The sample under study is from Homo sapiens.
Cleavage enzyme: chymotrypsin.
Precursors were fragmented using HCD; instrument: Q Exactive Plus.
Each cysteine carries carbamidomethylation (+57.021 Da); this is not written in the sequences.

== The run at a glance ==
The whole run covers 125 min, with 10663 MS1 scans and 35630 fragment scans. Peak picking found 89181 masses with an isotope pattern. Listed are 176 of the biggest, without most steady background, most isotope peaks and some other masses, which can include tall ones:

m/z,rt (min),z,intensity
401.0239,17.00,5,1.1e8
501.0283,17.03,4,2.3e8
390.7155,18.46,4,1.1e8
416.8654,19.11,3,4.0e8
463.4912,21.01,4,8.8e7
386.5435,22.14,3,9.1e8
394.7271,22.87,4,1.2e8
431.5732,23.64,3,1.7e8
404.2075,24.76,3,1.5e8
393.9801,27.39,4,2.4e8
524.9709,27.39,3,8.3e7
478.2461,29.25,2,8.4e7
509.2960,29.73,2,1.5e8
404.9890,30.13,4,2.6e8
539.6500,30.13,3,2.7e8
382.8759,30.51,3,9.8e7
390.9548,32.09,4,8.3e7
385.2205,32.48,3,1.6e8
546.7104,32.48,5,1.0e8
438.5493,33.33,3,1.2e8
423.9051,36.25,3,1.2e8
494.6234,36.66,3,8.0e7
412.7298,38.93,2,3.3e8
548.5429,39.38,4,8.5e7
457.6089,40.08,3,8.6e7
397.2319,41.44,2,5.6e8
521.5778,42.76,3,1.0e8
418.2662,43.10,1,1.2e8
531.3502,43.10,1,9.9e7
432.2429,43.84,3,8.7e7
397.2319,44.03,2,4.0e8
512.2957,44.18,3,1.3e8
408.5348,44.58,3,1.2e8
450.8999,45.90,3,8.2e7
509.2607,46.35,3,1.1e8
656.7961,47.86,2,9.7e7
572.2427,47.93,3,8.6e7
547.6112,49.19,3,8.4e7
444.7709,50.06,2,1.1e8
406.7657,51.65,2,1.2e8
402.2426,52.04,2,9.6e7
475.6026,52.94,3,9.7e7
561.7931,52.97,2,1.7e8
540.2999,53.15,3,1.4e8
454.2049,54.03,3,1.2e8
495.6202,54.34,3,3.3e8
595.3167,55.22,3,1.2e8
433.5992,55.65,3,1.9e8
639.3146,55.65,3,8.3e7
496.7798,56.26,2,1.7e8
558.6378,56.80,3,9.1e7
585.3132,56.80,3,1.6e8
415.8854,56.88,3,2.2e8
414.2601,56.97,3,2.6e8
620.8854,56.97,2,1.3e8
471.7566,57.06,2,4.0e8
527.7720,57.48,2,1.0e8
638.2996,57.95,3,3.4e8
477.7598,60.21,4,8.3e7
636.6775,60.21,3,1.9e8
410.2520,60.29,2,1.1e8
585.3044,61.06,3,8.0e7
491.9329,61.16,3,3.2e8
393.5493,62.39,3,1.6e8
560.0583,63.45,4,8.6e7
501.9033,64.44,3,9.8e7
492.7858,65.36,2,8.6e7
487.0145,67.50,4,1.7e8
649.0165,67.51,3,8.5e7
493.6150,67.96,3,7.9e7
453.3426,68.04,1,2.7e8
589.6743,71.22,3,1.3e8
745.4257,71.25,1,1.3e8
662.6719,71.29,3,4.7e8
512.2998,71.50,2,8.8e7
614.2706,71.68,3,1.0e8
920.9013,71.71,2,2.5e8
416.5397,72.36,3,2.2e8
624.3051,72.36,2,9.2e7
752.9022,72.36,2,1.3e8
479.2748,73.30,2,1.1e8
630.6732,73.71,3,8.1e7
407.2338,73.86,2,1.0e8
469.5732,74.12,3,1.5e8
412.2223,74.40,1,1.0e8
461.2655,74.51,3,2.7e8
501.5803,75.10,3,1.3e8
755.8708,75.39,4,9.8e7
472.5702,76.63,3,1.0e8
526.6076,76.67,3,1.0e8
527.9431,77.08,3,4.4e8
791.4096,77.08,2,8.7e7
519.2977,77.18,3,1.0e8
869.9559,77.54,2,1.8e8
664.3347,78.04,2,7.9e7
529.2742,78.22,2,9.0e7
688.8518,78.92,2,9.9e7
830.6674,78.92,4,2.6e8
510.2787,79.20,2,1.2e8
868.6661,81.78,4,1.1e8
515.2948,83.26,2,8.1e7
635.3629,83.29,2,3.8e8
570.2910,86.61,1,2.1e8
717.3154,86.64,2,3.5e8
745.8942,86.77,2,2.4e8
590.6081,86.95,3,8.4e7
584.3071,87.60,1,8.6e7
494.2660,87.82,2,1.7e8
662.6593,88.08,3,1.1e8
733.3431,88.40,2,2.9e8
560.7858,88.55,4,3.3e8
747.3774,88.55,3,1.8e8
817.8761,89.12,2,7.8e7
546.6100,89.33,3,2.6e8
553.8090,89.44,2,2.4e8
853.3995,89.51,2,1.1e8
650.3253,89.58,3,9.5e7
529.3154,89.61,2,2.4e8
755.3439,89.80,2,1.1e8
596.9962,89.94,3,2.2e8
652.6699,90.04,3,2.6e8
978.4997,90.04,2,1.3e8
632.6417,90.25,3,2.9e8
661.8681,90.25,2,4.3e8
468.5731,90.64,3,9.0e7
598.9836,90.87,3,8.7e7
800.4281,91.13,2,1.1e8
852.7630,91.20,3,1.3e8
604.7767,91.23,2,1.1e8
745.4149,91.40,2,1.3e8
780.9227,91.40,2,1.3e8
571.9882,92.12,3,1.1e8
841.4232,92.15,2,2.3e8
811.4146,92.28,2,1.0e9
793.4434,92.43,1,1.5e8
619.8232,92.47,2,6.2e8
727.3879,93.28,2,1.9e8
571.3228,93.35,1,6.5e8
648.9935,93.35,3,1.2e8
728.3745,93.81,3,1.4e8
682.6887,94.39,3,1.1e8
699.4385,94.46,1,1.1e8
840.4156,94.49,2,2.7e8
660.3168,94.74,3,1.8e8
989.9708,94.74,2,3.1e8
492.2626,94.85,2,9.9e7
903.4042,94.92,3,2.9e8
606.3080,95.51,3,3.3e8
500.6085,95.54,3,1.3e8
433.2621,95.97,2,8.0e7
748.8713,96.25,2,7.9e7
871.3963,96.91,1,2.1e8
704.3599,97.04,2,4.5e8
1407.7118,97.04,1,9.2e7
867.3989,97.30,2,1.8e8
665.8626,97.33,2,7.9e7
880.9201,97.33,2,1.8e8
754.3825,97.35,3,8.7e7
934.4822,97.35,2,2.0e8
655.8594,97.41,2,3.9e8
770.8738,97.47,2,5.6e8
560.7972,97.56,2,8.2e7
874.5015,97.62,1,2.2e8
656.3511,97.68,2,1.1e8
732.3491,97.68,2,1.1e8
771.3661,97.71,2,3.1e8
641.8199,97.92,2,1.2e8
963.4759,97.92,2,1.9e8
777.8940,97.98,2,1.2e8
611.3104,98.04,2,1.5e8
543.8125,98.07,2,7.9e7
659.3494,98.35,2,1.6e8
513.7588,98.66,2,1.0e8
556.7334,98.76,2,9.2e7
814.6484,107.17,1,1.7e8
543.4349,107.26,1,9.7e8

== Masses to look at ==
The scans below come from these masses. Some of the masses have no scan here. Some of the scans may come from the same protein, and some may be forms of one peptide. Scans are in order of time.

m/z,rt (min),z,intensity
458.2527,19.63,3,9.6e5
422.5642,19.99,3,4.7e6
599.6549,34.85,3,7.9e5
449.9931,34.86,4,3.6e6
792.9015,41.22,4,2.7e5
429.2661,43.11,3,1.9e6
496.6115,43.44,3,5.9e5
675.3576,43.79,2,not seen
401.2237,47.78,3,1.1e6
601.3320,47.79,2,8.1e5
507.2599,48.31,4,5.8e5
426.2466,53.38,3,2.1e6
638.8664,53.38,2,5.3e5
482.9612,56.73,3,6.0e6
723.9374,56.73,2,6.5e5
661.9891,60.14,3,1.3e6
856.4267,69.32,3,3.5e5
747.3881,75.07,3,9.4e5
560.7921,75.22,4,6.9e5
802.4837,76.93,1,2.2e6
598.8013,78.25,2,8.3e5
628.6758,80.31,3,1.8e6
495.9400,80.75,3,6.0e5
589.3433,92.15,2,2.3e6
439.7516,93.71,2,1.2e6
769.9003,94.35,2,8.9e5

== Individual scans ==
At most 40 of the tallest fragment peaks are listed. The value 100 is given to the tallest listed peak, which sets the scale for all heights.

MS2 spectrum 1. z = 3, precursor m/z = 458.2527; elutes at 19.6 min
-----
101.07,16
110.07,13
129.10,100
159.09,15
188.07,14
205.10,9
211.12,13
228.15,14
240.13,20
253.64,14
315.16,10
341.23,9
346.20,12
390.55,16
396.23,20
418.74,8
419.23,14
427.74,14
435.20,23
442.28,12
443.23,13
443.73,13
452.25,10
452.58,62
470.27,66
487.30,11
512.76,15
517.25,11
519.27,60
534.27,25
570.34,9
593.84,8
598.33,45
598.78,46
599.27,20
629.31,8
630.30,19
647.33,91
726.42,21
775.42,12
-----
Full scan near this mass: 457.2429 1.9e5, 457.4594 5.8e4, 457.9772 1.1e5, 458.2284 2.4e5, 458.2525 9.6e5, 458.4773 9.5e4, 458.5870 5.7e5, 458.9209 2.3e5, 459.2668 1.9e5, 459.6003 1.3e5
Match: ARLEQKQSRAW
Probability: 0.99
Other candidates: nothing close
From: UBX domain-containing protein 6 (UBXN6, Q9BZV1)
Fragment annotation:
-----
101.07,16 <Q immonium>
110.07,13 <none>
129.10,100 <none>
159.09,15 <W immonium>
188.07,14 <none>
205.10,9 <y1>
211.12,13 <b2-NH3>
228.15,14 <b2>
240.13,20 <none>
253.64,14 <none>
315.16,10 <y5-H2O^2>
341.23,9 <b3>
346.20,12 <none>
390.55,16 <none>
396.23,20 <none>
418.74,8 <b7-H2O^2>
419.23,14 <b7-NH3^2>
427.74,14 <b7^2>
435.20,23 <none>
442.28,12 <a4>
443.23,13 <y7-H2O^2>
443.73,13 <y7-NH3^2>
452.25,10 <none>
452.58,62 <precursor-NH3^3>
470.27,66 <b4>
487.30,11 <none>
512.76,15 <none>
517.25,11 <none>
519.27,60 <y4>
534.27,25 <none>
570.34,9 <none>
593.84,8 <none>
598.33,45 <b5>
598.78,46 <none>
599.27,20 <none>
629.31,8 <y5-H2O>
630.30,19 <y5-NH3>
647.33,91 <y5>
726.42,21 <b6>
775.42,12 <y6>
-----

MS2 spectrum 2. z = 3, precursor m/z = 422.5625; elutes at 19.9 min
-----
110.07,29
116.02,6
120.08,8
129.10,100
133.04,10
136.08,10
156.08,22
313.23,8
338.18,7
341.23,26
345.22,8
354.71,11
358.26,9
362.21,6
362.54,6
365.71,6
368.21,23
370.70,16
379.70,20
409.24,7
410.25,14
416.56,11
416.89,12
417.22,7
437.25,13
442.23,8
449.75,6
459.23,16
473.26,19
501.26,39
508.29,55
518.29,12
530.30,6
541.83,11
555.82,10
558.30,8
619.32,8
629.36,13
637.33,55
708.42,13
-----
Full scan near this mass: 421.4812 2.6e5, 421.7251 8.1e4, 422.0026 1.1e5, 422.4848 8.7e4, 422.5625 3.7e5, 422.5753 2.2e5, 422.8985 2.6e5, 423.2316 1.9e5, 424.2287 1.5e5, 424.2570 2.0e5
Match: RLACKEAVRY
Probability: 0.99
Other candidates: nothing close
From: T-complex protein 1 subunit alpha (TCP1, P17987)
Fragment annotation:
-----
110.07,29 <none>
116.02,6 <none>
120.08,8 <none>
129.10,100 <none>
133.04,10 <C(cam) immonium>
136.08,10 <Y immonium>
156.08,22 <none>
313.23,8 <a3>
338.18,7 <y2>
341.23,26 <b3>
345.22,8 <none>
354.71,11 <none>
358.26,9 <none>
362.21,6 <none>
362.54,6 <none>
365.71,6 <none>
368.21,23 <none>
370.70,16 <b6-H2O^2>
379.70,20 <b6^2>
409.24,7 <none>
410.25,14 <none>
416.56,11 <precursor-H2O^3>
416.89,12 <precursor-NH3^3>
417.22,7 <none>
437.25,13 <y3>
442.23,8 <none>
449.75,6 <none>
459.23,16 <none>
473.26,19 <a4>
501.26,39 <b4>
508.29,55 <y4>
518.29,12 <none>
530.30,6 <none>
541.83,11 <none>
555.82,10 <none>
558.30,8 <none>
619.32,8 <y5-H2O>
629.36,13 <b5>
637.33,55 <y5>
708.42,13 <none>
-----

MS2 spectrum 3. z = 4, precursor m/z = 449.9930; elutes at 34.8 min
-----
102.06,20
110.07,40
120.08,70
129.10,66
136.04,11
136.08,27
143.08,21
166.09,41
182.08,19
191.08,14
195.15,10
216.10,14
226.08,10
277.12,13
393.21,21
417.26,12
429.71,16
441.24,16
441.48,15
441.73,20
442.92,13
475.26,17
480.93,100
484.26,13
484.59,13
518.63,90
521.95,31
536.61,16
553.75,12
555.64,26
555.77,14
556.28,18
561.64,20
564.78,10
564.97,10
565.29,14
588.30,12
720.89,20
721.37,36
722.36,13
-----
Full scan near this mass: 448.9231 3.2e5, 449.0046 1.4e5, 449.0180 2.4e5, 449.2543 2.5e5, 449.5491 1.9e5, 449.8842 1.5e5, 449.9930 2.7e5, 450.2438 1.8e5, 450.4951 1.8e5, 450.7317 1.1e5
Match: NEINARKIHGERNVF
Probability: 0.99
Other candidates: nothing close
From: Plasma membrane calcium-transporting ATPase 1 (ATP2B1, P20020) (or a close relative)
Fragment annotation:
-----
102.06,20 <E immonium>
110.07,40 <H immonium>
120.08,70 <F immonium>
129.10,66 <none>
136.04,11 <none>
136.08,27 <none>
143.08,21 <none>
166.09,41 <y1>
182.08,19 <none>
191.08,14 <none>
195.15,10 <none>
216.10,14 <a2>
226.08,10 <b2-H2O>
277.12,13 <none>
393.21,21 <none>
417.26,12 <none>
429.71,16 <y7^2>
441.24,16 <none>
441.48,15 <none>
441.73,20 <none>
442.92,13 <y11^3>
475.26,17 <none>
480.93,100 <y12^3>
484.26,13 <none>
484.59,13 <none>
518.63,90 <y13^3>
521.95,31 <none>
536.61,16 <none>
553.75,12 <none>
555.64,26 <none>
555.77,14 <none>
556.28,18 <none>
561.64,20 <y14^3>
564.78,10 <none>
564.97,10 <none>
565.29,14 <none>
588.30,12 <none>
720.89,20 <y12^2>
721.37,36 <y6>
722.36,13 <none>
-----

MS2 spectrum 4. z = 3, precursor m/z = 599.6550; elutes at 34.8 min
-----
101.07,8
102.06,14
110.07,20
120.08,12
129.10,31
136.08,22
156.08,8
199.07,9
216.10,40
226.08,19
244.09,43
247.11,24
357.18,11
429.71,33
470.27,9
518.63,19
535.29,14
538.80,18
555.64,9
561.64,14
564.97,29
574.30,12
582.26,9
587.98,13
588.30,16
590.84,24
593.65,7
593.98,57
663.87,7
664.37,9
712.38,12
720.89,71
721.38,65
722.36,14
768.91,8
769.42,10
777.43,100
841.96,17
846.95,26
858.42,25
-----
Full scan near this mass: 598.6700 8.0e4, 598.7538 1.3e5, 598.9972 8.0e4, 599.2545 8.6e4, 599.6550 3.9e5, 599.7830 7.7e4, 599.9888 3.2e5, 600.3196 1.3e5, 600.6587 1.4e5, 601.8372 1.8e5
The same neutral mass as scan 3, at another charge and at about the same time. Recurring here: that scan's y7^2, y12^2, y13^3 and y14^3.
Match: NEINARKIHGERNVF
Probability: 0.99
Other candidates: nothing close
From: Plasma membrane calcium-transporting ATPase 1 (ATP2B1, P20020) (or a close relative)
Fragment annotation:
-----
101.07,8 <none>
102.06,14 <E immonium>
110.07,20 <H immonium>
120.08,12 <F immonium>
129.10,31 <none>
136.08,22 <none>
156.08,8 <none>
199.07,9 <none>
216.10,40 <a2>
226.08,19 <b2-H2O>
244.09,43 <b2>
247.11,24 <none>
357.18,11 <b3>
429.71,33 <y7^2>
470.27,9 <b8^2>
518.63,19 <y13^3>
535.29,14 <y4>
538.80,18 <b9^2>
555.64,9 <none>
561.64,14 <y14^3>
564.97,29 <none>
574.30,12 <none>
582.26,9 <none>
587.98,13 <none>
588.30,16 <none>
590.84,24 <none>
593.65,7 <precursor-H2O^3>
593.98,57 <precursor-NH3^3>
663.87,7 <y11^2>
664.37,9 <none>
712.38,12 <y12-NH3^2>
720.89,71 <y12^2>
721.38,65 <none>
722.36,14 <none>
768.91,8 <none>
769.42,10 <none>
777.43,100 <y13^2>
841.96,17 <y14^2>
846.95,26 <none>
858.42,25 <y7>
-----

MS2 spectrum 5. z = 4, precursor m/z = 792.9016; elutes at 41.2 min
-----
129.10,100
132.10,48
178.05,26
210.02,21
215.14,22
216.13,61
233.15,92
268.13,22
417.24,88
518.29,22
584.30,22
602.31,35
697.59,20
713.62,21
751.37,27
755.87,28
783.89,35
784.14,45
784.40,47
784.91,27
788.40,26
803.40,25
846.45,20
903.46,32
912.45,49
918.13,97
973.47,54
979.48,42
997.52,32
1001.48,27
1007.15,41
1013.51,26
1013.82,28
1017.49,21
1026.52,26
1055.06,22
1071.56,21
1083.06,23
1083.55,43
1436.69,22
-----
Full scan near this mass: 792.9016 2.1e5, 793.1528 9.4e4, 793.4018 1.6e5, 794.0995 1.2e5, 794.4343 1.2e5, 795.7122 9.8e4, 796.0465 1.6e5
Match: SKEGSIGGSGGSGGGGGGGLKPSITKQHSQTPSTL
Probability: 0.90
Other candidates: nothing close
From: Ras/Rap GTPase-activating protein SynGAP (SYNGAP1, Q96PV0)
Fragment annotation:
-----
129.10,100 <none>
132.10,48 <y1>
178.05,26 <none>
210.02,21 <none>
215.14,22 <y2-H2O>
216.13,61 <b2>
233.15,92 <y2>
268.13,22 <none>
417.24,88 <y4>
518.29,22 <y5>
584.30,22 <b6-H2O>
602.31,35 <b6>
697.59,20 <none>
713.62,21 <none>
751.37,27 <none>
755.87,28 <none>
783.89,35 <none>
784.14,45 <none>
784.40,47 <none>
784.91,27 <none>
788.40,26 <precursor-H2O^4>
803.40,25 <b9>
846.45,20 <none>
903.46,32 <none>
912.45,49 <none>
918.13,97 <b31^3>
973.47,54 <none>
979.48,42 <b33^3>
997.52,32 <y20^2>
1001.48,27 <none>
1007.15,41 <none>
1013.51,26 <b25-NH3^2>
1013.82,28 <none>
1017.49,21 <none>
1026.52,26 <none>
1055.06,22 <none>
1071.56,21 <none>
1083.06,23 <y23^2>
1083.55,43 <none>
1436.69,22 <none>
-----

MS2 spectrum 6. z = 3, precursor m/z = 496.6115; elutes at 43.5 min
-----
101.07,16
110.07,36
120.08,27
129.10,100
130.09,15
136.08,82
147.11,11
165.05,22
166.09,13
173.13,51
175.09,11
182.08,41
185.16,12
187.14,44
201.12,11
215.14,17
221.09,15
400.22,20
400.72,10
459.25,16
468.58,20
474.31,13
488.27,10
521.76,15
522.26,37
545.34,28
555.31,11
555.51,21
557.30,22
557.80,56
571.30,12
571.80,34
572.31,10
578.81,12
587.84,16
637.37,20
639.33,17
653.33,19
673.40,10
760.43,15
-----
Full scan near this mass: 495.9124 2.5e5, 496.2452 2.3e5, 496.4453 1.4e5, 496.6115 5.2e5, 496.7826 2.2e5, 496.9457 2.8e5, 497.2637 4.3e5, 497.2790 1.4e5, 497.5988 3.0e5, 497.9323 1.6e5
Match: KSPSLSQSQASRVL
Probability: 0.90
Other candidates: nothing close
From: Activity-dependent neuroprotector homeobox protein (ADNP, Q9H2P0)
Fragment annotation:
-----
101.07,16 <Q immonium>
110.07,36 <none>
120.08,27 <none>
129.10,100 <none>
130.09,15 <none>
136.08,82 <none>
147.11,11 <none>
165.05,22 <none>
166.09,13 <none>
173.13,51 <none>
175.09,11 <none>
182.08,41 <none>
185.16,12 <none>
187.14,44 <none>
201.12,11 <none>
215.14,17 <none>
221.09,15 <none>
400.22,20 <b4>
400.72,10 <none>
459.25,16 <none>
468.58,20 <none>
474.31,13 <y4>
488.27,10 <y9^2>
521.76,15 <none>
522.26,37 <none>
545.34,28 <y5>
555.31,11 <none>
555.51,21 <none>
557.30,22 <none>
557.80,56 <none>
571.30,12 <none>
571.80,34 <none>
572.31,10 <none>
578.81,12 <none>
587.84,16 <none>
637.37,20 <none>
639.33,17 <none>
653.33,19 <none>
673.40,10 <y6>
760.43,15 <y7>
-----

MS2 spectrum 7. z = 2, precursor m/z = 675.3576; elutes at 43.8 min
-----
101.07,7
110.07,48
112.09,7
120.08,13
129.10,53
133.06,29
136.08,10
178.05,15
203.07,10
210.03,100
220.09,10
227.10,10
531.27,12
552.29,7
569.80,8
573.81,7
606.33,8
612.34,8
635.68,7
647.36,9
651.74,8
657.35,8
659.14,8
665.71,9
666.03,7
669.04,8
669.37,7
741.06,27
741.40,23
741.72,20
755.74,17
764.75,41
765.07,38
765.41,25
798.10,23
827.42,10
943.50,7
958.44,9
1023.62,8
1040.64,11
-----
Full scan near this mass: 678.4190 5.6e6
Match: unassigned

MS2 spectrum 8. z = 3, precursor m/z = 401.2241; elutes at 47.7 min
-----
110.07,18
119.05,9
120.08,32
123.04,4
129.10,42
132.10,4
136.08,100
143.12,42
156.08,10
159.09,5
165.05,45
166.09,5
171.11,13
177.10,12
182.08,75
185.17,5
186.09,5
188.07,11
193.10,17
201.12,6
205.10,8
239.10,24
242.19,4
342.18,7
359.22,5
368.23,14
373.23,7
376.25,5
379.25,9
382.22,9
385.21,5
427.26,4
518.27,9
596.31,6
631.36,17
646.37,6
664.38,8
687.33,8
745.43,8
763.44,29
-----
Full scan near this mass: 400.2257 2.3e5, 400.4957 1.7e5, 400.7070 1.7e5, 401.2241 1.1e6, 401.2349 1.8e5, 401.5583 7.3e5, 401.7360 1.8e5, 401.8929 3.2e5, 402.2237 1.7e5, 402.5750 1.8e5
Match: KIHPTSVISGY
Probability: 0.99
Other candidates: nothing close
From: T-complex protein 1 subunit alpha (TCP1, P17987)
Fragment annotation:
-----
110.07,18 <H immonium>
119.05,9 <none>
120.08,32 <none>
123.04,4 <none>
129.10,42 <none>
132.10,4 <none>
136.08,100 <Y immonium>
143.12,42 <none>
156.08,10 <none>
159.09,5 <none>
165.05,45 <none>
166.09,5 <none>
171.11,13 <none>
177.10,12 <none>
182.08,75 <y1>
185.17,5 <none>
186.09,5 <none>
188.07,11 <none>
193.10,17 <none>
201.12,6 <internal IS>
205.10,8 <none>
239.10,24 <y2>
242.19,4 <b2>
342.18,7 <none>
359.22,5 <none>
368.23,14 <none>
373.23,7 <none>
376.25,5 <none>
379.25,9 <b3>
382.22,9 <b7^2>
385.21,5 <internal PTSV>
427.26,4 <none>
518.27,9 <none>
596.31,6 <none>
631.36,17 <none>
646.37,6 <b6-H2O>
664.38,8 <b6>
687.33,8 <none>
745.43,8 <b7-H2O>
763.44,29 <b7>
-----

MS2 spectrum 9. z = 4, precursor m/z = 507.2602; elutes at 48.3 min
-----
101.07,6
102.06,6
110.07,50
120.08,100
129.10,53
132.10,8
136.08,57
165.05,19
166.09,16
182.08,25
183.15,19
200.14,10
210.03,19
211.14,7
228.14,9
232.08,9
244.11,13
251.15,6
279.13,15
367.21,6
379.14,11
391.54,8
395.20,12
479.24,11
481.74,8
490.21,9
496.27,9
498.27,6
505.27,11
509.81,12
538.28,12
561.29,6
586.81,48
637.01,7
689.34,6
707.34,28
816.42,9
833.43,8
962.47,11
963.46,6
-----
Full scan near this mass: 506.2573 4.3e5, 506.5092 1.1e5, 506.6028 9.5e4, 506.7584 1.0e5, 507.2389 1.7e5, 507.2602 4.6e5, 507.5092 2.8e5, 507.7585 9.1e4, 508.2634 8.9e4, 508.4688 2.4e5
Match: SGLHPTNFPIEKTREHY
Probability: 0.90
Other candidates: nothing close
From: RNA polymerase II subunit A C-terminal domain phosphatase (CTDP1, Q9Y5B0)
Fragment annotation:
-----
101.07,6 <none>
102.06,6 <E immonium>
110.07,50 <H immonium>
120.08,100 <F immonium>
129.10,53 <none>
132.10,8 <none>
136.08,57 <Y immonium>
165.05,19 <none>
166.09,16 <none>
182.08,25 <y1>
183.15,19 <internal PI-CO>
200.14,10 <none>
210.03,19 <none>
211.14,7 <internal PI>
228.14,9 <none>
232.08,9 <none>
244.11,13 <none>
251.15,6 <internal LH>
279.13,15 <none>
367.21,6 <a4>
379.14,11 <none>
391.54,8 <y9^3>
395.20,12 <b4>
479.24,11 <none>
481.74,8 <y7^2>
490.21,9 <none>
496.27,9 <none>
498.27,6 <none>
505.27,11 <none>
509.81,12 <none>
538.28,12 <y8^2>
561.29,6 <none>
586.81,48 <y9^2>
637.01,7 <none>
689.34,6 <b7-H2O>
707.34,28 <b7>
816.42,9 <y13^2>
833.43,8 <y6>
962.47,11 <y7>
963.46,6 <none>
-----

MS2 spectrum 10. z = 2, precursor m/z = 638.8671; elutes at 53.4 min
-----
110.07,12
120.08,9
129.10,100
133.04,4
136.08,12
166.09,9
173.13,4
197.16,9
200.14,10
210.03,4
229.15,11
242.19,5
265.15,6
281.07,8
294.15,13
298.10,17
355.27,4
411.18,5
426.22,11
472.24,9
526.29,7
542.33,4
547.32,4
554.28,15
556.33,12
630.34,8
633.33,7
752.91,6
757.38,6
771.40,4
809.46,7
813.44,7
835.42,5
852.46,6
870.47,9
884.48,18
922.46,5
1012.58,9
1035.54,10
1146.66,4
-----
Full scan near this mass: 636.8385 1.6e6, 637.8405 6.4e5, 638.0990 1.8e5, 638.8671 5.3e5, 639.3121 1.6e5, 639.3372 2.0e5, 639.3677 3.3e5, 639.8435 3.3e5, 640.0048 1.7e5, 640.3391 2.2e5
Match: KILSANGEAKVF
Probability: 0.99
Other candidates: nothing close
From: Plasma membrane calcium-transporting ATPase 1 (ATP2B1, P20020)
Fragment annotation:
-----
110.07,12 <none>
120.08,9 <F immonium>
129.10,100 <none>
133.04,4 <none>
136.08,12 <none>
166.09,9 <y1>
173.13,4 <none>
197.16,9 <none>
200.14,10 <none>
210.03,4 <none>
229.15,11 <none>
242.19,5 <b2>
265.15,6 <y2>
281.07,8 <none>
294.15,13 <none>
298.10,17 <none>
355.27,4 <b3>
411.18,5 <none>
426.22,11 <none>
472.24,9 <none>
526.29,7 <none>
542.33,4 <none>
547.32,4 <b11-H2O^2>
554.28,15 <none>
556.33,12 <b11^2>
630.34,8 <none>
633.33,7 <none>
752.91,6 <none>
757.38,6 <none>
771.40,4 <none>
809.46,7 <none>
813.44,7 <b8>
835.42,5 <y8>
852.46,6 <none>
870.47,9 <none>
884.48,18 <b9>
922.46,5 <y9>
1012.58,9 <b10>
1035.54,10 <y10>
1146.66,4 <none>
-----

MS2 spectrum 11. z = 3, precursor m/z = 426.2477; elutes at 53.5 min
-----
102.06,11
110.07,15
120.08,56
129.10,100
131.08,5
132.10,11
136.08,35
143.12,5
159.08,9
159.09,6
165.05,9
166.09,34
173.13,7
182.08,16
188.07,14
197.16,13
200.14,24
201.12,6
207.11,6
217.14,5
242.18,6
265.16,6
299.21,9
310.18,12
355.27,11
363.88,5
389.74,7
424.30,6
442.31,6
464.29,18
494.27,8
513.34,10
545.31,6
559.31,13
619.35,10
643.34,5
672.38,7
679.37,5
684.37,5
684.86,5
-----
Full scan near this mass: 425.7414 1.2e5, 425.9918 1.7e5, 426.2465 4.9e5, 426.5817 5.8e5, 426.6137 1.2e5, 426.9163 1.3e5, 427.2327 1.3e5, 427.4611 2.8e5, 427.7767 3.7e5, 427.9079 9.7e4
The same neutral mass as scan 10, in a different charge state and at about the same time. The peaks in common include scan 10's b2, b3, y1 and y2.
Match: KILSANGEAKVF
Probability: 0.99
Other candidates: nothing close
From: Plasma membrane calcium-transporting ATPase 1 (ATP2B1, P20020)
Fragment annotation:
-----
102.06,11 <E immonium>
110.07,15 <none>
120.08,56 <F immonium>
129.10,100 <none>
131.08,5 <none>
132.10,11 <none>
136.08,35 <none>
143.12,5 <none>
159.08,9 <none>
159.09,6 <none>
165.05,9 <none>
166.09,34 <y1>
173.13,7 <none>
182.08,16 <none>
188.07,14 <none>
197.16,13 <none>
200.14,24 <none>
201.12,6 <none>
207.11,6 <none>
217.14,5 <none>
242.18,6 <b2>
265.16,6 <y2>
299.21,9 <internal AKV>
310.18,12 <none>
355.27,11 <b3>
363.88,5 <none>
389.74,7 <none>
424.30,6 <b4-H2O>
442.31,6 <b4>
464.29,18 <y4>
494.27,8 <none>
513.34,10 <b5>
545.31,6 <none>
559.31,13 <none>
619.35,10 <none>
643.34,5 <none>
672.38,7 <none>
679.37,5 <none>
684.37,5 <none>
684.86,5 <none>
-----

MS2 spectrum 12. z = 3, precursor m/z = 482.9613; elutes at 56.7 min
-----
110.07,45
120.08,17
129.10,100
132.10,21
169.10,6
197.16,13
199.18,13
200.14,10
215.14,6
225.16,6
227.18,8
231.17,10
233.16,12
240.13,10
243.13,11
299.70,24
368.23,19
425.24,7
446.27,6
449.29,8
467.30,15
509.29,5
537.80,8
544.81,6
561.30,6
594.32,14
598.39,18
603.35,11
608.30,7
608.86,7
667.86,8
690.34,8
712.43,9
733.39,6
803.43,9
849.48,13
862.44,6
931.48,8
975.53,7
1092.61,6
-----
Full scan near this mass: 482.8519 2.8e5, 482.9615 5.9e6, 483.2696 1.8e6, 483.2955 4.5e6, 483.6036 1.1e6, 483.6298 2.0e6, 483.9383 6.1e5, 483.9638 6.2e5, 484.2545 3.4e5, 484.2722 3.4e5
Match: KLLEVEHPAAKVL
Probability: 0.99
Other candidates: nothing close
From: T-complex protein 1 subunit alpha (TCP1, P17987)
Fragment annotation:
-----
110.07,45 <H immonium>
120.08,17 <none>
129.10,100 <none>
132.10,21 <y1>
169.10,6 <internal PA>
197.16,13 <none>
199.18,13 <internal LL-CO>
200.14,10 <internal AK>
215.14,6 <internal LE-CO>
225.16,6 <b2-NH3>
227.18,8 <internal LL>
231.17,10 <y2>
233.16,12 <none>
240.13,10 <internal PAA>
243.13,11 <internal LE>
299.70,24 <y6^2>
368.23,19 <y7^2>
425.24,7 <b7^2>
446.27,6 <none>
449.29,8 <none>
467.30,15 <internal PAAKV>
509.29,5 <b9^2>
537.80,8 <y10-H2O^2>
544.81,6 <b10^2>
561.30,6 <none>
594.32,14 <none>
598.39,18 <y6>
603.35,11 <y11^2>
608.30,7 <none>
608.86,7 <b11^2>
667.86,8 <none>
690.34,8 <none>
712.43,9 <b6>
733.39,6 <none>
803.43,9 <none>
849.48,13 <b7>
862.44,6 <none>
931.48,8 <none>
975.53,7 <none>
1092.61,6 <y10>
-----

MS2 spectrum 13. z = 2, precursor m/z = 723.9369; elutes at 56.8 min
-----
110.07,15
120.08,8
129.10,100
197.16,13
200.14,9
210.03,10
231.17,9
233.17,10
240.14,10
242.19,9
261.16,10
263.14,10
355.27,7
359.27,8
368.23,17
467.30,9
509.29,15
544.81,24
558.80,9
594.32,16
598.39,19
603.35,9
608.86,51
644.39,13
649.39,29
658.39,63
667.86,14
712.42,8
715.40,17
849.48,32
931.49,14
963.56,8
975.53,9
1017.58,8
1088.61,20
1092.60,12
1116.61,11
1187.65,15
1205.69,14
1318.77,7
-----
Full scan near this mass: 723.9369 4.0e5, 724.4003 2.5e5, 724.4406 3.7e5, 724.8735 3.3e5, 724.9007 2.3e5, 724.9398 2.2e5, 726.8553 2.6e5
The same neutral mass as scan 12, at another charge and at about the same time. The peaks in common include that scan's b9^2, b10^2, b11^2, y2, y6, y7^2, y10 and y11^2.
Match: KLLEVEHPAAKVL
Probability: 0.99
Other candidates: nothing close
From: T-complex protein 1 subunit alpha (TCP1, P17987)
Fragment annotation:
-----
110.07,15 <H immonium>
120.08,8 <none>
129.10,100 <none>
197.16,13 <none>
200.14,9 <internal AK>
210.03,10 <none>
231.17,9 <y2>
233.17,10 <none>
240.14,10 <internal PAA>
242.19,9 <b2>
261.16,10 <none>
263.14,10 <none>
355.27,7 <b3>
359.27,8 <y3>
368.23,17 <y7^2>
467.30,9 <b4-NH3>
509.29,15 <b9^2>
544.81,24 <b10^2>
558.80,9 <none>
594.32,16 <none>
598.39,19 <y6>
603.35,9 <y11^2>
608.86,51 <b11^2>
644.39,13 <none>
649.39,29 <b12-H2O^2>
658.39,63 <b12^2>
667.86,14 <none>
712.42,8 <b6>
715.40,17 <none>
849.48,32 <b7>
931.49,14 <none>
963.56,8 <y9>
975.53,9 <none>
1017.58,8 <b9>
1088.61,20 <b10>
1092.60,12 <y10>
1116.61,11 <none>
1187.65,15 <none>
1205.69,14 <y11>
1318.77,7 <y12>
-----

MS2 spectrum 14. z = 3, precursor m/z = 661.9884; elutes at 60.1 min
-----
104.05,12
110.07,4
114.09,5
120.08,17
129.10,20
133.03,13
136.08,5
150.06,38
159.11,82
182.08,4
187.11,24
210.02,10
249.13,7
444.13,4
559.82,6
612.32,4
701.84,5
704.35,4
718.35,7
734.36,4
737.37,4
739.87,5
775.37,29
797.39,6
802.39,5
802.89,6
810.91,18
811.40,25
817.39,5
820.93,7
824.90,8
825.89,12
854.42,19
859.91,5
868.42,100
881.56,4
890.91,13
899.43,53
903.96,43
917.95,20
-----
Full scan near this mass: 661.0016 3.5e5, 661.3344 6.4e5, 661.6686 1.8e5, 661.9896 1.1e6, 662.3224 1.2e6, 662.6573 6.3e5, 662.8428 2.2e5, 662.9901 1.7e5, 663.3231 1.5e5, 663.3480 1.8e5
Match: SVFGDRSTGETIRSQNVM
Probability: 0.90
Other candidates: nothing close
From: T-complex protein 1 subunit alpha (TCP1, P17987)
Fragment annotation:
-----
104.05,12 <M immonium>
110.07,4 <none>
114.09,5 <none>
120.08,17 <F immonium>
129.10,20 <none>
133.03,13 <none>
136.08,5 <none>
150.06,38 <y1>
159.11,82 <a2>
182.08,4 <none>
187.11,24 <b2>
210.02,10 <none>
249.13,7 <y2>
444.13,4 <none>
559.82,6 <none>
612.32,4 <none>
701.84,5 <none>
704.35,4 <none>
718.35,7 <none>
734.36,4 <y6>
737.37,4 <none>
739.87,5 <y13^2>
775.37,29 <none>
797.39,6 <none>
802.39,5 <b15-H2O^2>
802.89,6 <b15-H2O^2 iso1>
810.91,18 <none>
811.40,25 <b15^2>
817.39,5 <y15-NH3^2>
820.93,7 <none>
824.90,8 <none>
825.89,12 <y15^2>
854.42,19 <none>
859.91,5 <b16-NH3^2>
868.42,100 <b16^2>
881.56,4 <none>
890.91,13 <y16-NH3^2>
899.43,53 <y16^2>
903.96,43 <none>
917.95,20 <b17^2>
-----

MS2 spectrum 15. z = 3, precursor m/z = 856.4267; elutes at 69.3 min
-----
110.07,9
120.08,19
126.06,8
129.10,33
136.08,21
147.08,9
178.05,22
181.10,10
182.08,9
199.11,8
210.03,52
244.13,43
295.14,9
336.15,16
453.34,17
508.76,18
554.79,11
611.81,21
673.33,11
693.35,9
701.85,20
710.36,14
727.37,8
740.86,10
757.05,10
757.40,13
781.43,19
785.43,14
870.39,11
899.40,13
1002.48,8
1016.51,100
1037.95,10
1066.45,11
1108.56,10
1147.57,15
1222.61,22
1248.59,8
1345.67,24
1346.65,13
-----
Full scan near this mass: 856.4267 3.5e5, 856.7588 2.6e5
Match: KQHSQTPSTLNPTMPASERTVAW
Probability: 0.90
Other candidates: nothing close
From: Ras/Rap GTPase-activating protein SynGAP (SYNGAP1, Q96PV0)
Fragment annotation:
-----
110.07,9 <H immonium>
120.08,19 <b2-H2O^2>
126.06,8 <none>
129.10,33 <none>
136.08,21 <none>
147.08,9 <none>
178.05,22 <none>
181.10,10 <internal TP-H2O>
182.08,9 <none>
199.11,8 <internal TP>
210.03,52 <none>
244.13,43 <none>
295.14,9 <none>
336.15,16 <none>
453.34,17 <none>
508.76,18 <y9^2>
554.79,11 <b10^2>
611.81,21 <b11^2>
673.33,11 <y12^2>
693.35,9 <none>
701.85,20 <b13-H2O^2>
710.36,14 <b6>
727.37,8 <none>
740.86,10 <none>
757.05,10 <none>
757.40,13 <none>
781.43,19 <none>
785.43,14 <none>
870.39,11 <none>
899.40,13 <none>
1002.48,8 <none>
1016.51,100 <y9>
1037.95,10 <none>
1066.45,11 <none>
1108.56,10 <b10>
1147.57,15 <y10>
1222.61,22 <b11>
1248.59,8 <y11>
1345.67,24 <y12>
1346.65,13 <none>
-----

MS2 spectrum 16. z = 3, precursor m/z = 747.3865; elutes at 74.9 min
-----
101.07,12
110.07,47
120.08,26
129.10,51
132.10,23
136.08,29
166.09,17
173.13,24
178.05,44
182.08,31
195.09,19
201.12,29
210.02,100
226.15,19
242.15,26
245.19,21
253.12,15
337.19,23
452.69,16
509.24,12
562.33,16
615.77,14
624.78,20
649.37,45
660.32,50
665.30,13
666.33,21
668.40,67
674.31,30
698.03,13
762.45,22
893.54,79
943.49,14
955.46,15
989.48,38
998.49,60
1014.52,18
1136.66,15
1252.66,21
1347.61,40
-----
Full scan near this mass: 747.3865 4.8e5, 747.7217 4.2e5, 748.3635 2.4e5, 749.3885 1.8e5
Match: HGYSKSEDLSSGVPKPPAASIL
Probability: 0.90
Other candidates: nothing close
From: Ras/Rap GTPase-activating protein SynGAP (SYNGAP1, Q96PV0)
Fragment annotation:
-----
101.07,12 <none>
110.07,47 <H immonium>
120.08,26 <none>
129.10,51 <none>
132.10,23 <y1>
136.08,29 <Y immonium>
166.09,17 <none>
173.13,24 <internal LS-CO>
178.05,44 <none>
182.08,31 <none>
195.09,19 <b2>
201.12,29 <internal LS>
210.02,100 <none>
226.15,19 <internal PK>
242.15,26 <none>
245.19,21 <y2>
253.12,15 <none>
337.19,23 <internal PPAA>
452.69,16 <b8^2>
509.24,12 <b9^2>
562.33,16 <internal PKPPAA>
615.77,14 <b12-H2O^2>
624.78,20 <b12^2>
649.37,45 <none>
660.32,50 <b6>
665.30,13 <b13-H2O^2>
666.33,21 <none>
668.40,67 <y7>
674.31,30 <b13^2>
698.03,13 <none>
762.45,22 <none>
893.54,79 <y9>
943.49,14 <none>
955.46,15 <none>
989.48,38 <b20-H2O^2>
998.49,60 <b20^2>
1014.52,18 <y20-H2O^2>
1136.66,15 <y12>
1252.66,21 <none>
1347.61,40 <b13>
-----

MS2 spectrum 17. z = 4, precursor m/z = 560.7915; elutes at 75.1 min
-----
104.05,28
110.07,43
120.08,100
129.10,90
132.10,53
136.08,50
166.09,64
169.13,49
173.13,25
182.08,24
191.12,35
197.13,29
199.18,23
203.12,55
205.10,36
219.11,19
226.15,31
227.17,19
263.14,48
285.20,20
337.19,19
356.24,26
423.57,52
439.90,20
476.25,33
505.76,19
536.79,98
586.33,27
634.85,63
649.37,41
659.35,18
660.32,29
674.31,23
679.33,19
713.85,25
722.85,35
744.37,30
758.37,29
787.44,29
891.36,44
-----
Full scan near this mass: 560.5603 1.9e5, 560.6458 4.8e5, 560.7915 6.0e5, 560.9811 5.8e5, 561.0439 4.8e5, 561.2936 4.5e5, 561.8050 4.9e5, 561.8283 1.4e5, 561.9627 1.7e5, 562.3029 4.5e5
The same neutral mass as scan 16, in a different charge state and at about the same time. Shared peaks include scan 16's b6, b13^2 and y1.
Match: HGYSKSEDLSSGVPKPPAASIL
Probability: 0.60
Other candidates: nothing close
From: Ras/Rap GTPase-activating protein SynGAP (SYNGAP1, Q96PV0), if the peptide is right
Fragment annotation:
-----
104.05,28 <none>
110.07,43 <H immonium>
120.08,100 <none>
129.10,90 <none>
132.10,53 <y1>
136.08,50 <Y immonium>
166.09,64 <none>
169.13,49 <none>
173.13,25 <none>
182.08,24 <none>
191.12,35 <none>
197.13,29 <none>
199.18,23 <none>
203.12,55 <none>
205.10,36 <none>
219.11,19 <none>
226.15,31 <none>
227.17,19 <y2-H2O>
263.14,48 <none>
285.20,20 <none>
337.19,19 <none>
356.24,26 <none>
423.57,52 <none>
439.90,20 <none>
476.25,33 <none>
505.76,19 <none>
536.79,98 <none>
586.33,27 <none>
634.85,63 <none>
649.37,41 <none>
659.35,18 <none>
660.32,29 <b6>
674.31,23 <b13^2>
679.33,19 <none>
713.85,25 <b14-H2O^2>
722.85,35 <b14^2>
744.37,30 <none>
758.37,29 <none>
787.44,29 <none>
891.36,44 <none>
-----

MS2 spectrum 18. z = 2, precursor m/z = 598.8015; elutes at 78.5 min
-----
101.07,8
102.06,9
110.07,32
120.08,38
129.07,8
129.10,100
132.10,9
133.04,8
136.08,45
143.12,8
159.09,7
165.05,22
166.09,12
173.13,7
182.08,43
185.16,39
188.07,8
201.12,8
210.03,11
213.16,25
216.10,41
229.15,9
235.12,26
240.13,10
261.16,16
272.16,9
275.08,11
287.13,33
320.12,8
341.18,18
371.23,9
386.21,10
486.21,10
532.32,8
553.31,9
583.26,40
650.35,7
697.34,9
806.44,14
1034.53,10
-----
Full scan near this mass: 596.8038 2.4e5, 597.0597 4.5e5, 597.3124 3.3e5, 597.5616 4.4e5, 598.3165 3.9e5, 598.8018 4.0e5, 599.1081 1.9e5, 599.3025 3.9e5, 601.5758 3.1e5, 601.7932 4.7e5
Match: LVTGISVNCAY
Probability: 0.75
Other candidates: nothing close
From: Plasma membrane calcium-transporting ATPase 1 (ATP2B1, P20020), if the peptide is right
Fragment annotation:
-----
101.07,8 <none>
102.06,9 <none>
110.07,32 <none>
120.08,38 <none>
129.07,8 <none>
129.10,100 <none>
132.10,9 <none>
133.04,8 <C(cam) immonium>
136.08,45 <Y immonium>
143.12,8 <none>
159.09,7 <none>
165.05,22 <none>
166.09,12 <none>
173.13,7 <none>
182.08,43 <y1>
185.16,39 <a2>
188.07,8 <none>
201.12,8 <none>
210.03,11 <none>
213.16,25 <b2>
216.10,41 <none>
229.15,9 <none>
235.12,26 <none>
240.13,10 <none>
261.16,16 <none>
272.16,9 <internal TGI>
275.08,11 <none>
287.13,33 <none>
320.12,8 <none>
341.18,18 <none>
371.23,9 <b4>
386.21,10 <none>
486.21,10 <none>
532.32,8 <none>
553.31,9 <none>
583.26,40 <none>
650.35,7 <none>
697.34,9 <none>
806.44,14 <none>
1034.53,10 <none>
-----

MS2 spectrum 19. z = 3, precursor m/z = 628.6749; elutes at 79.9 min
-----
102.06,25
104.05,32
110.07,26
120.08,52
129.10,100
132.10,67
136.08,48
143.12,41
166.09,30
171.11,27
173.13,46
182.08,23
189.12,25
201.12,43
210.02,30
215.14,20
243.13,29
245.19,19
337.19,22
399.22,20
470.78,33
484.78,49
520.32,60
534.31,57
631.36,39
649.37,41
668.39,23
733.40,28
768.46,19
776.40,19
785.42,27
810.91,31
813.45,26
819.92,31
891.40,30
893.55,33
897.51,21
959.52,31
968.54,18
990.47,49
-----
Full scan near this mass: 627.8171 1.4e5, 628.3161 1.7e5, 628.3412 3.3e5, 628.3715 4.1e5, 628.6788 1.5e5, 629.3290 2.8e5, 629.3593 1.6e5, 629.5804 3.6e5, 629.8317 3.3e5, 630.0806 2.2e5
Match: SKSEDLSSGVPKPPAASIL isolated at M+1
Probability: 0.90
Other candidates: nothing close
From: Ras/Rap GTPase-activating protein SynGAP (SYNGAP1, Q96PV0)
Fragment annotation:
-----
102.06,25 <E immonium>
104.05,32 <none>
110.07,26 <none>
120.08,52 <none>
129.10,100 <none>
132.10,67 <y1>
136.08,48 <none>
143.12,41 <none>
166.09,30 <none>
171.11,27 <none>
173.13,46 <none>
182.08,23 <none>
189.12,25 <none>
201.12,43 <none>
210.02,30 <none>
215.14,20 <none>
243.13,29 <none>
245.19,19 <y2>
337.19,22 <internal PPAA>
399.22,20 <none>
470.78,33 <none>
484.78,49 <none>
520.32,60 <none>
534.31,57 <none>
631.36,39 <none>
649.37,41 <none>
668.39,23 <y7>
733.40,28 <none>
768.46,19 <none>
776.40,19 <b16^2>
785.42,27 <none>
810.91,31 <b17-H2O^2>
813.45,26 <none>
819.92,31 <b17^2>
891.40,30 <b9>
893.55,33 <y9>
897.51,21 <none>
959.52,31 <none>
968.54,18 <none>
990.47,49 <b10>
-----

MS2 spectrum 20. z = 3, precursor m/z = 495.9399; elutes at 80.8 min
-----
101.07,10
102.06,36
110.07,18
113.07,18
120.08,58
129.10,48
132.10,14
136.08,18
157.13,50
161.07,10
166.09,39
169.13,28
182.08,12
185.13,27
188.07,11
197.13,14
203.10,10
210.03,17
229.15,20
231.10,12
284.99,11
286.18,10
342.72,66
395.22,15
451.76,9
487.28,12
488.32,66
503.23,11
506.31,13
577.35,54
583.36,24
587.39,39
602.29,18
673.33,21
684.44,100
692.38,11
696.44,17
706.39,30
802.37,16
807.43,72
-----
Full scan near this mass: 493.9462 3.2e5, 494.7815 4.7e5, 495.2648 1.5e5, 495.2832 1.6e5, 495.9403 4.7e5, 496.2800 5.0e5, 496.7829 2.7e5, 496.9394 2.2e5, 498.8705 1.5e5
Match: GMDKAVAEPVSRLL
Probability: 0.99
Other candidates: nothing close
From: Huntingtin (HTT, P42858)
Fragment annotation:
-----
101.07,10 <none>
102.06,36 <E immonium>
110.07,18 <none>
113.07,18 <none>
120.08,58 <none>
129.10,48 <none>
132.10,14 <y1>
136.08,18 <none>
157.13,50 <none>
161.07,10 <a2>
166.09,39 <none>
169.13,28 <none>
182.08,12 <none>
185.13,27 <none>
188.07,11 <none>
197.13,14 <none>
203.10,10 <none>
210.03,17 <none>
229.15,20 <none>
231.10,12 <none>
284.99,11 <none>
286.18,10 <none>
342.72,66 <y6^2>
395.22,15 <none>
451.76,9 <none>
487.28,12 <none>
488.32,66 <y4>
503.23,11 <b5>
506.31,13 <none>
577.35,54 <none>
583.36,24 <none>
587.39,39 <y5>
602.29,18 <b6>
673.33,21 <b7>
684.44,100 <y6>
692.38,11 <none>
696.44,17 <none>
706.39,30 <y13-NH3^2>
802.37,16 <b8>
807.43,72 <none>
-----

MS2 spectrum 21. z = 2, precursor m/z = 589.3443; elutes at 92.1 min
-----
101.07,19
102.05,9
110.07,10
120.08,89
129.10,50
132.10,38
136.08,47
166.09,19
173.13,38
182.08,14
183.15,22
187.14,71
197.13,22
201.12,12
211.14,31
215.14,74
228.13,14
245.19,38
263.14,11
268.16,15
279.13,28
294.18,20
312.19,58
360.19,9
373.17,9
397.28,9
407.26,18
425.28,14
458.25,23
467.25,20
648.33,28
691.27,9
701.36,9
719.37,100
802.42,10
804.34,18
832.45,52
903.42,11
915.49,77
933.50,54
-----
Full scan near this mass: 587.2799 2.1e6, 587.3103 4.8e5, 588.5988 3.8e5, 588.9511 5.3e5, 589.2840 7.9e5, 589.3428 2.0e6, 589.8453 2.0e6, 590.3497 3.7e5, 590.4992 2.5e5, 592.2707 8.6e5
Match: KFATEAAITIL
Probability: 0.99
Other candidates: nothing close
From: T-complex protein 1 subunit alpha (TCP1, P17987)
Fragment annotation:
-----
101.07,19 <none>
102.05,9 <E immonium>
110.07,10 <none>
120.08,89 <F immonium>
129.10,50 <none>
132.10,38 <y1>
136.08,47 <none>
166.09,19 <none>
173.13,38 <none>
182.08,14 <none>
183.15,22 <none>
187.14,71 <internal IT-CO>
197.13,22 <internal IT-H2O>
201.12,12 <none>
211.14,31 <none>
215.14,74 <internal IT>
228.13,14 <none>
245.19,38 <y2>
263.14,11 <none>
268.16,15 <none>
279.13,28 <none>
294.18,20 <none>
312.19,58 <none>
360.19,9 <b7^2>
373.17,9 <internal ATEA>
397.28,9 <none>
407.26,18 <none>
425.28,14 <none>
458.25,23 <b9-H2O^2>
467.25,20 <b9^2>
648.33,28 <b6>
691.27,9 <none>
701.36,9 <b7-H2O>
719.37,100 <b7>
802.42,10 <none>
804.34,18 <none>
832.45,52 <b8>
903.42,11 <none>
915.49,77 <b9-H2O>
933.50,54 <b9>
-----

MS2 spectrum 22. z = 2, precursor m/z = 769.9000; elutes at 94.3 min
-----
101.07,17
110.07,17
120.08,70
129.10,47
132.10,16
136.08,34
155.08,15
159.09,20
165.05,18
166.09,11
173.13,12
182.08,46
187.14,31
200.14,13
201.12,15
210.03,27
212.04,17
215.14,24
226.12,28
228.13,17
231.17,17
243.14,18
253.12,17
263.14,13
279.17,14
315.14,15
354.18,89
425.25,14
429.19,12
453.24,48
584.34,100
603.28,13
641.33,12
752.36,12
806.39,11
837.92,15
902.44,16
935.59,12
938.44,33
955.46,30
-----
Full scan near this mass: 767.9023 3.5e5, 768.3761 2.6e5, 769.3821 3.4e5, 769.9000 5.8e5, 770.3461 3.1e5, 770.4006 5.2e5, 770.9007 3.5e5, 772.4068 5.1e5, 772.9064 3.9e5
Match: WQNLEANVPGAQVL
Probability: 0.90
Other candidates: nothing close
From: Zinc finger CCCH domain-containing protein 7A (ZC3H7A, Q8IWR0)
Fragment annotation:
-----
101.07,17 <Q immonium>
110.07,17 <none>
120.08,70 <none>
129.10,47 <none>
132.10,16 <y1>
136.08,34 <none>
155.08,15 <none>
159.09,20 <W immonium>
165.05,18 <none>
166.09,11 <none>
173.13,12 <none>
182.08,46 <none>
187.14,31 <none>
200.14,13 <none>
201.12,15 <none>
210.03,27 <none>
212.04,17 <none>
215.14,24 <none>
226.12,28 <internal PGA>
228.13,17 <none>
231.17,17 <y2>
243.14,18 <none>
253.12,17 <none>
263.14,13 <none>
279.17,14 <none>
315.14,15 <b2>
354.18,89 <internal PGAQ>
425.25,14 <none>
429.19,12 <b3>
453.24,48 <internal PGAQV>
584.34,100 <y6>
603.28,13 <none>
641.33,12 <none>
752.36,12 <none>
806.39,11 <none>
837.92,15 <none>
902.44,16 <none>
935.59,12 <none>
938.44,33 <b8-NH3>
955.46,30 <b8>
-----

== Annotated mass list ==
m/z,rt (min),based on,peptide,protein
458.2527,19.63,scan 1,ARLEQKQSRAW,UBXN6
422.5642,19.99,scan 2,RLACKEAVRY,TCP1
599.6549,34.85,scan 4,NEINARKIHGERNVF,ATP2B1 (or a close relative)
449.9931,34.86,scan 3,NEINARKIHGERNVF,ATP2B1 (or a close relative)
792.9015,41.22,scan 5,SKEGSIGGSGGSGGGGGGGLKPSITKQHSQTPSTL,SYNGAP1
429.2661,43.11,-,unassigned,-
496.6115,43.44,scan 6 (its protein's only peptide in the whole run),KSPSLSQSQASRVL,ADNP (rests on one peptide)
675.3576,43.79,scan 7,unassigned,-
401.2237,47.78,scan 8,KIHPTSVISGY,TCP1
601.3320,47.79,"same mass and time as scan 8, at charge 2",KIHPTSVISGY,TCP1
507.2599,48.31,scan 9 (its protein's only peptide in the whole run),SGLHPTNFPIEKTREHY,CTDP1 (rests on one peptide)
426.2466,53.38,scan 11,KILSANGEAKVF,ATP2B1
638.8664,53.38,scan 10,KILSANGEAKVF,ATP2B1
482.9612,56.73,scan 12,KLLEVEHPAAKVL,TCP1
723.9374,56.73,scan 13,KLLEVEHPAAKVL,TCP1
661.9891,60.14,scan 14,SVFGDRSTGETIRSQNVM,TCP1
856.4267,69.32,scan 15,KQHSQTPSTLNPTMPASERTVAW,SYNGAP1
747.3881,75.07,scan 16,HGYSKSEDLSSGVPKPPAASIL,SYNGAP1
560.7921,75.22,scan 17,HGYSKSEDLSSGVPKPPAASIL (uncertain),"SYNGAP1, if the peptide is right"
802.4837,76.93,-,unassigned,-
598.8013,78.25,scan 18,LVTGISVNCAY (uncertain),"ATP2B1, if the peptide is right"
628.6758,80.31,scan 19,SKSEDLSSGVPKPPAASIL isolated at M+1,SYNGAP1
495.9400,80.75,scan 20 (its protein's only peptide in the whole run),GMDKAVAEPVSRLL,HTT (rests on one peptide)
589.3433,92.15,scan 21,KFATEAAITIL,TCP1
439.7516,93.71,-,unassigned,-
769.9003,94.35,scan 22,WQNLEANVPGAQVL,ZC3H7A

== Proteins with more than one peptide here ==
- Scans 2, 8, 12, 13, 14 and 21: 5 peptides of T-complex protein 1 subunit alpha (TCP1, P17987). These scans cover residues 6-23, 63-75, 111-131 and 515-525 of its 556 residues.
- Scans 3, 4, 10 and 11: 2 peptides of Plasma membrane calcium-transporting ATPase 1 (ATP2B1, P20020). These scans cover residues 613-624 and 986-1000 of its 1220 residues. 1 of the peptides could also come from a close relative. Scan 18 may belong here too.
- Scans 5, 15, 16 and 19: 4 peptides of Ras/Rap GTPase-activating protein SynGAP (SYNGAP1, Q96PV0). These scans cover residues 980-1001 and 1110-1157 of its 1343 residues. Scan 17 may belong here too.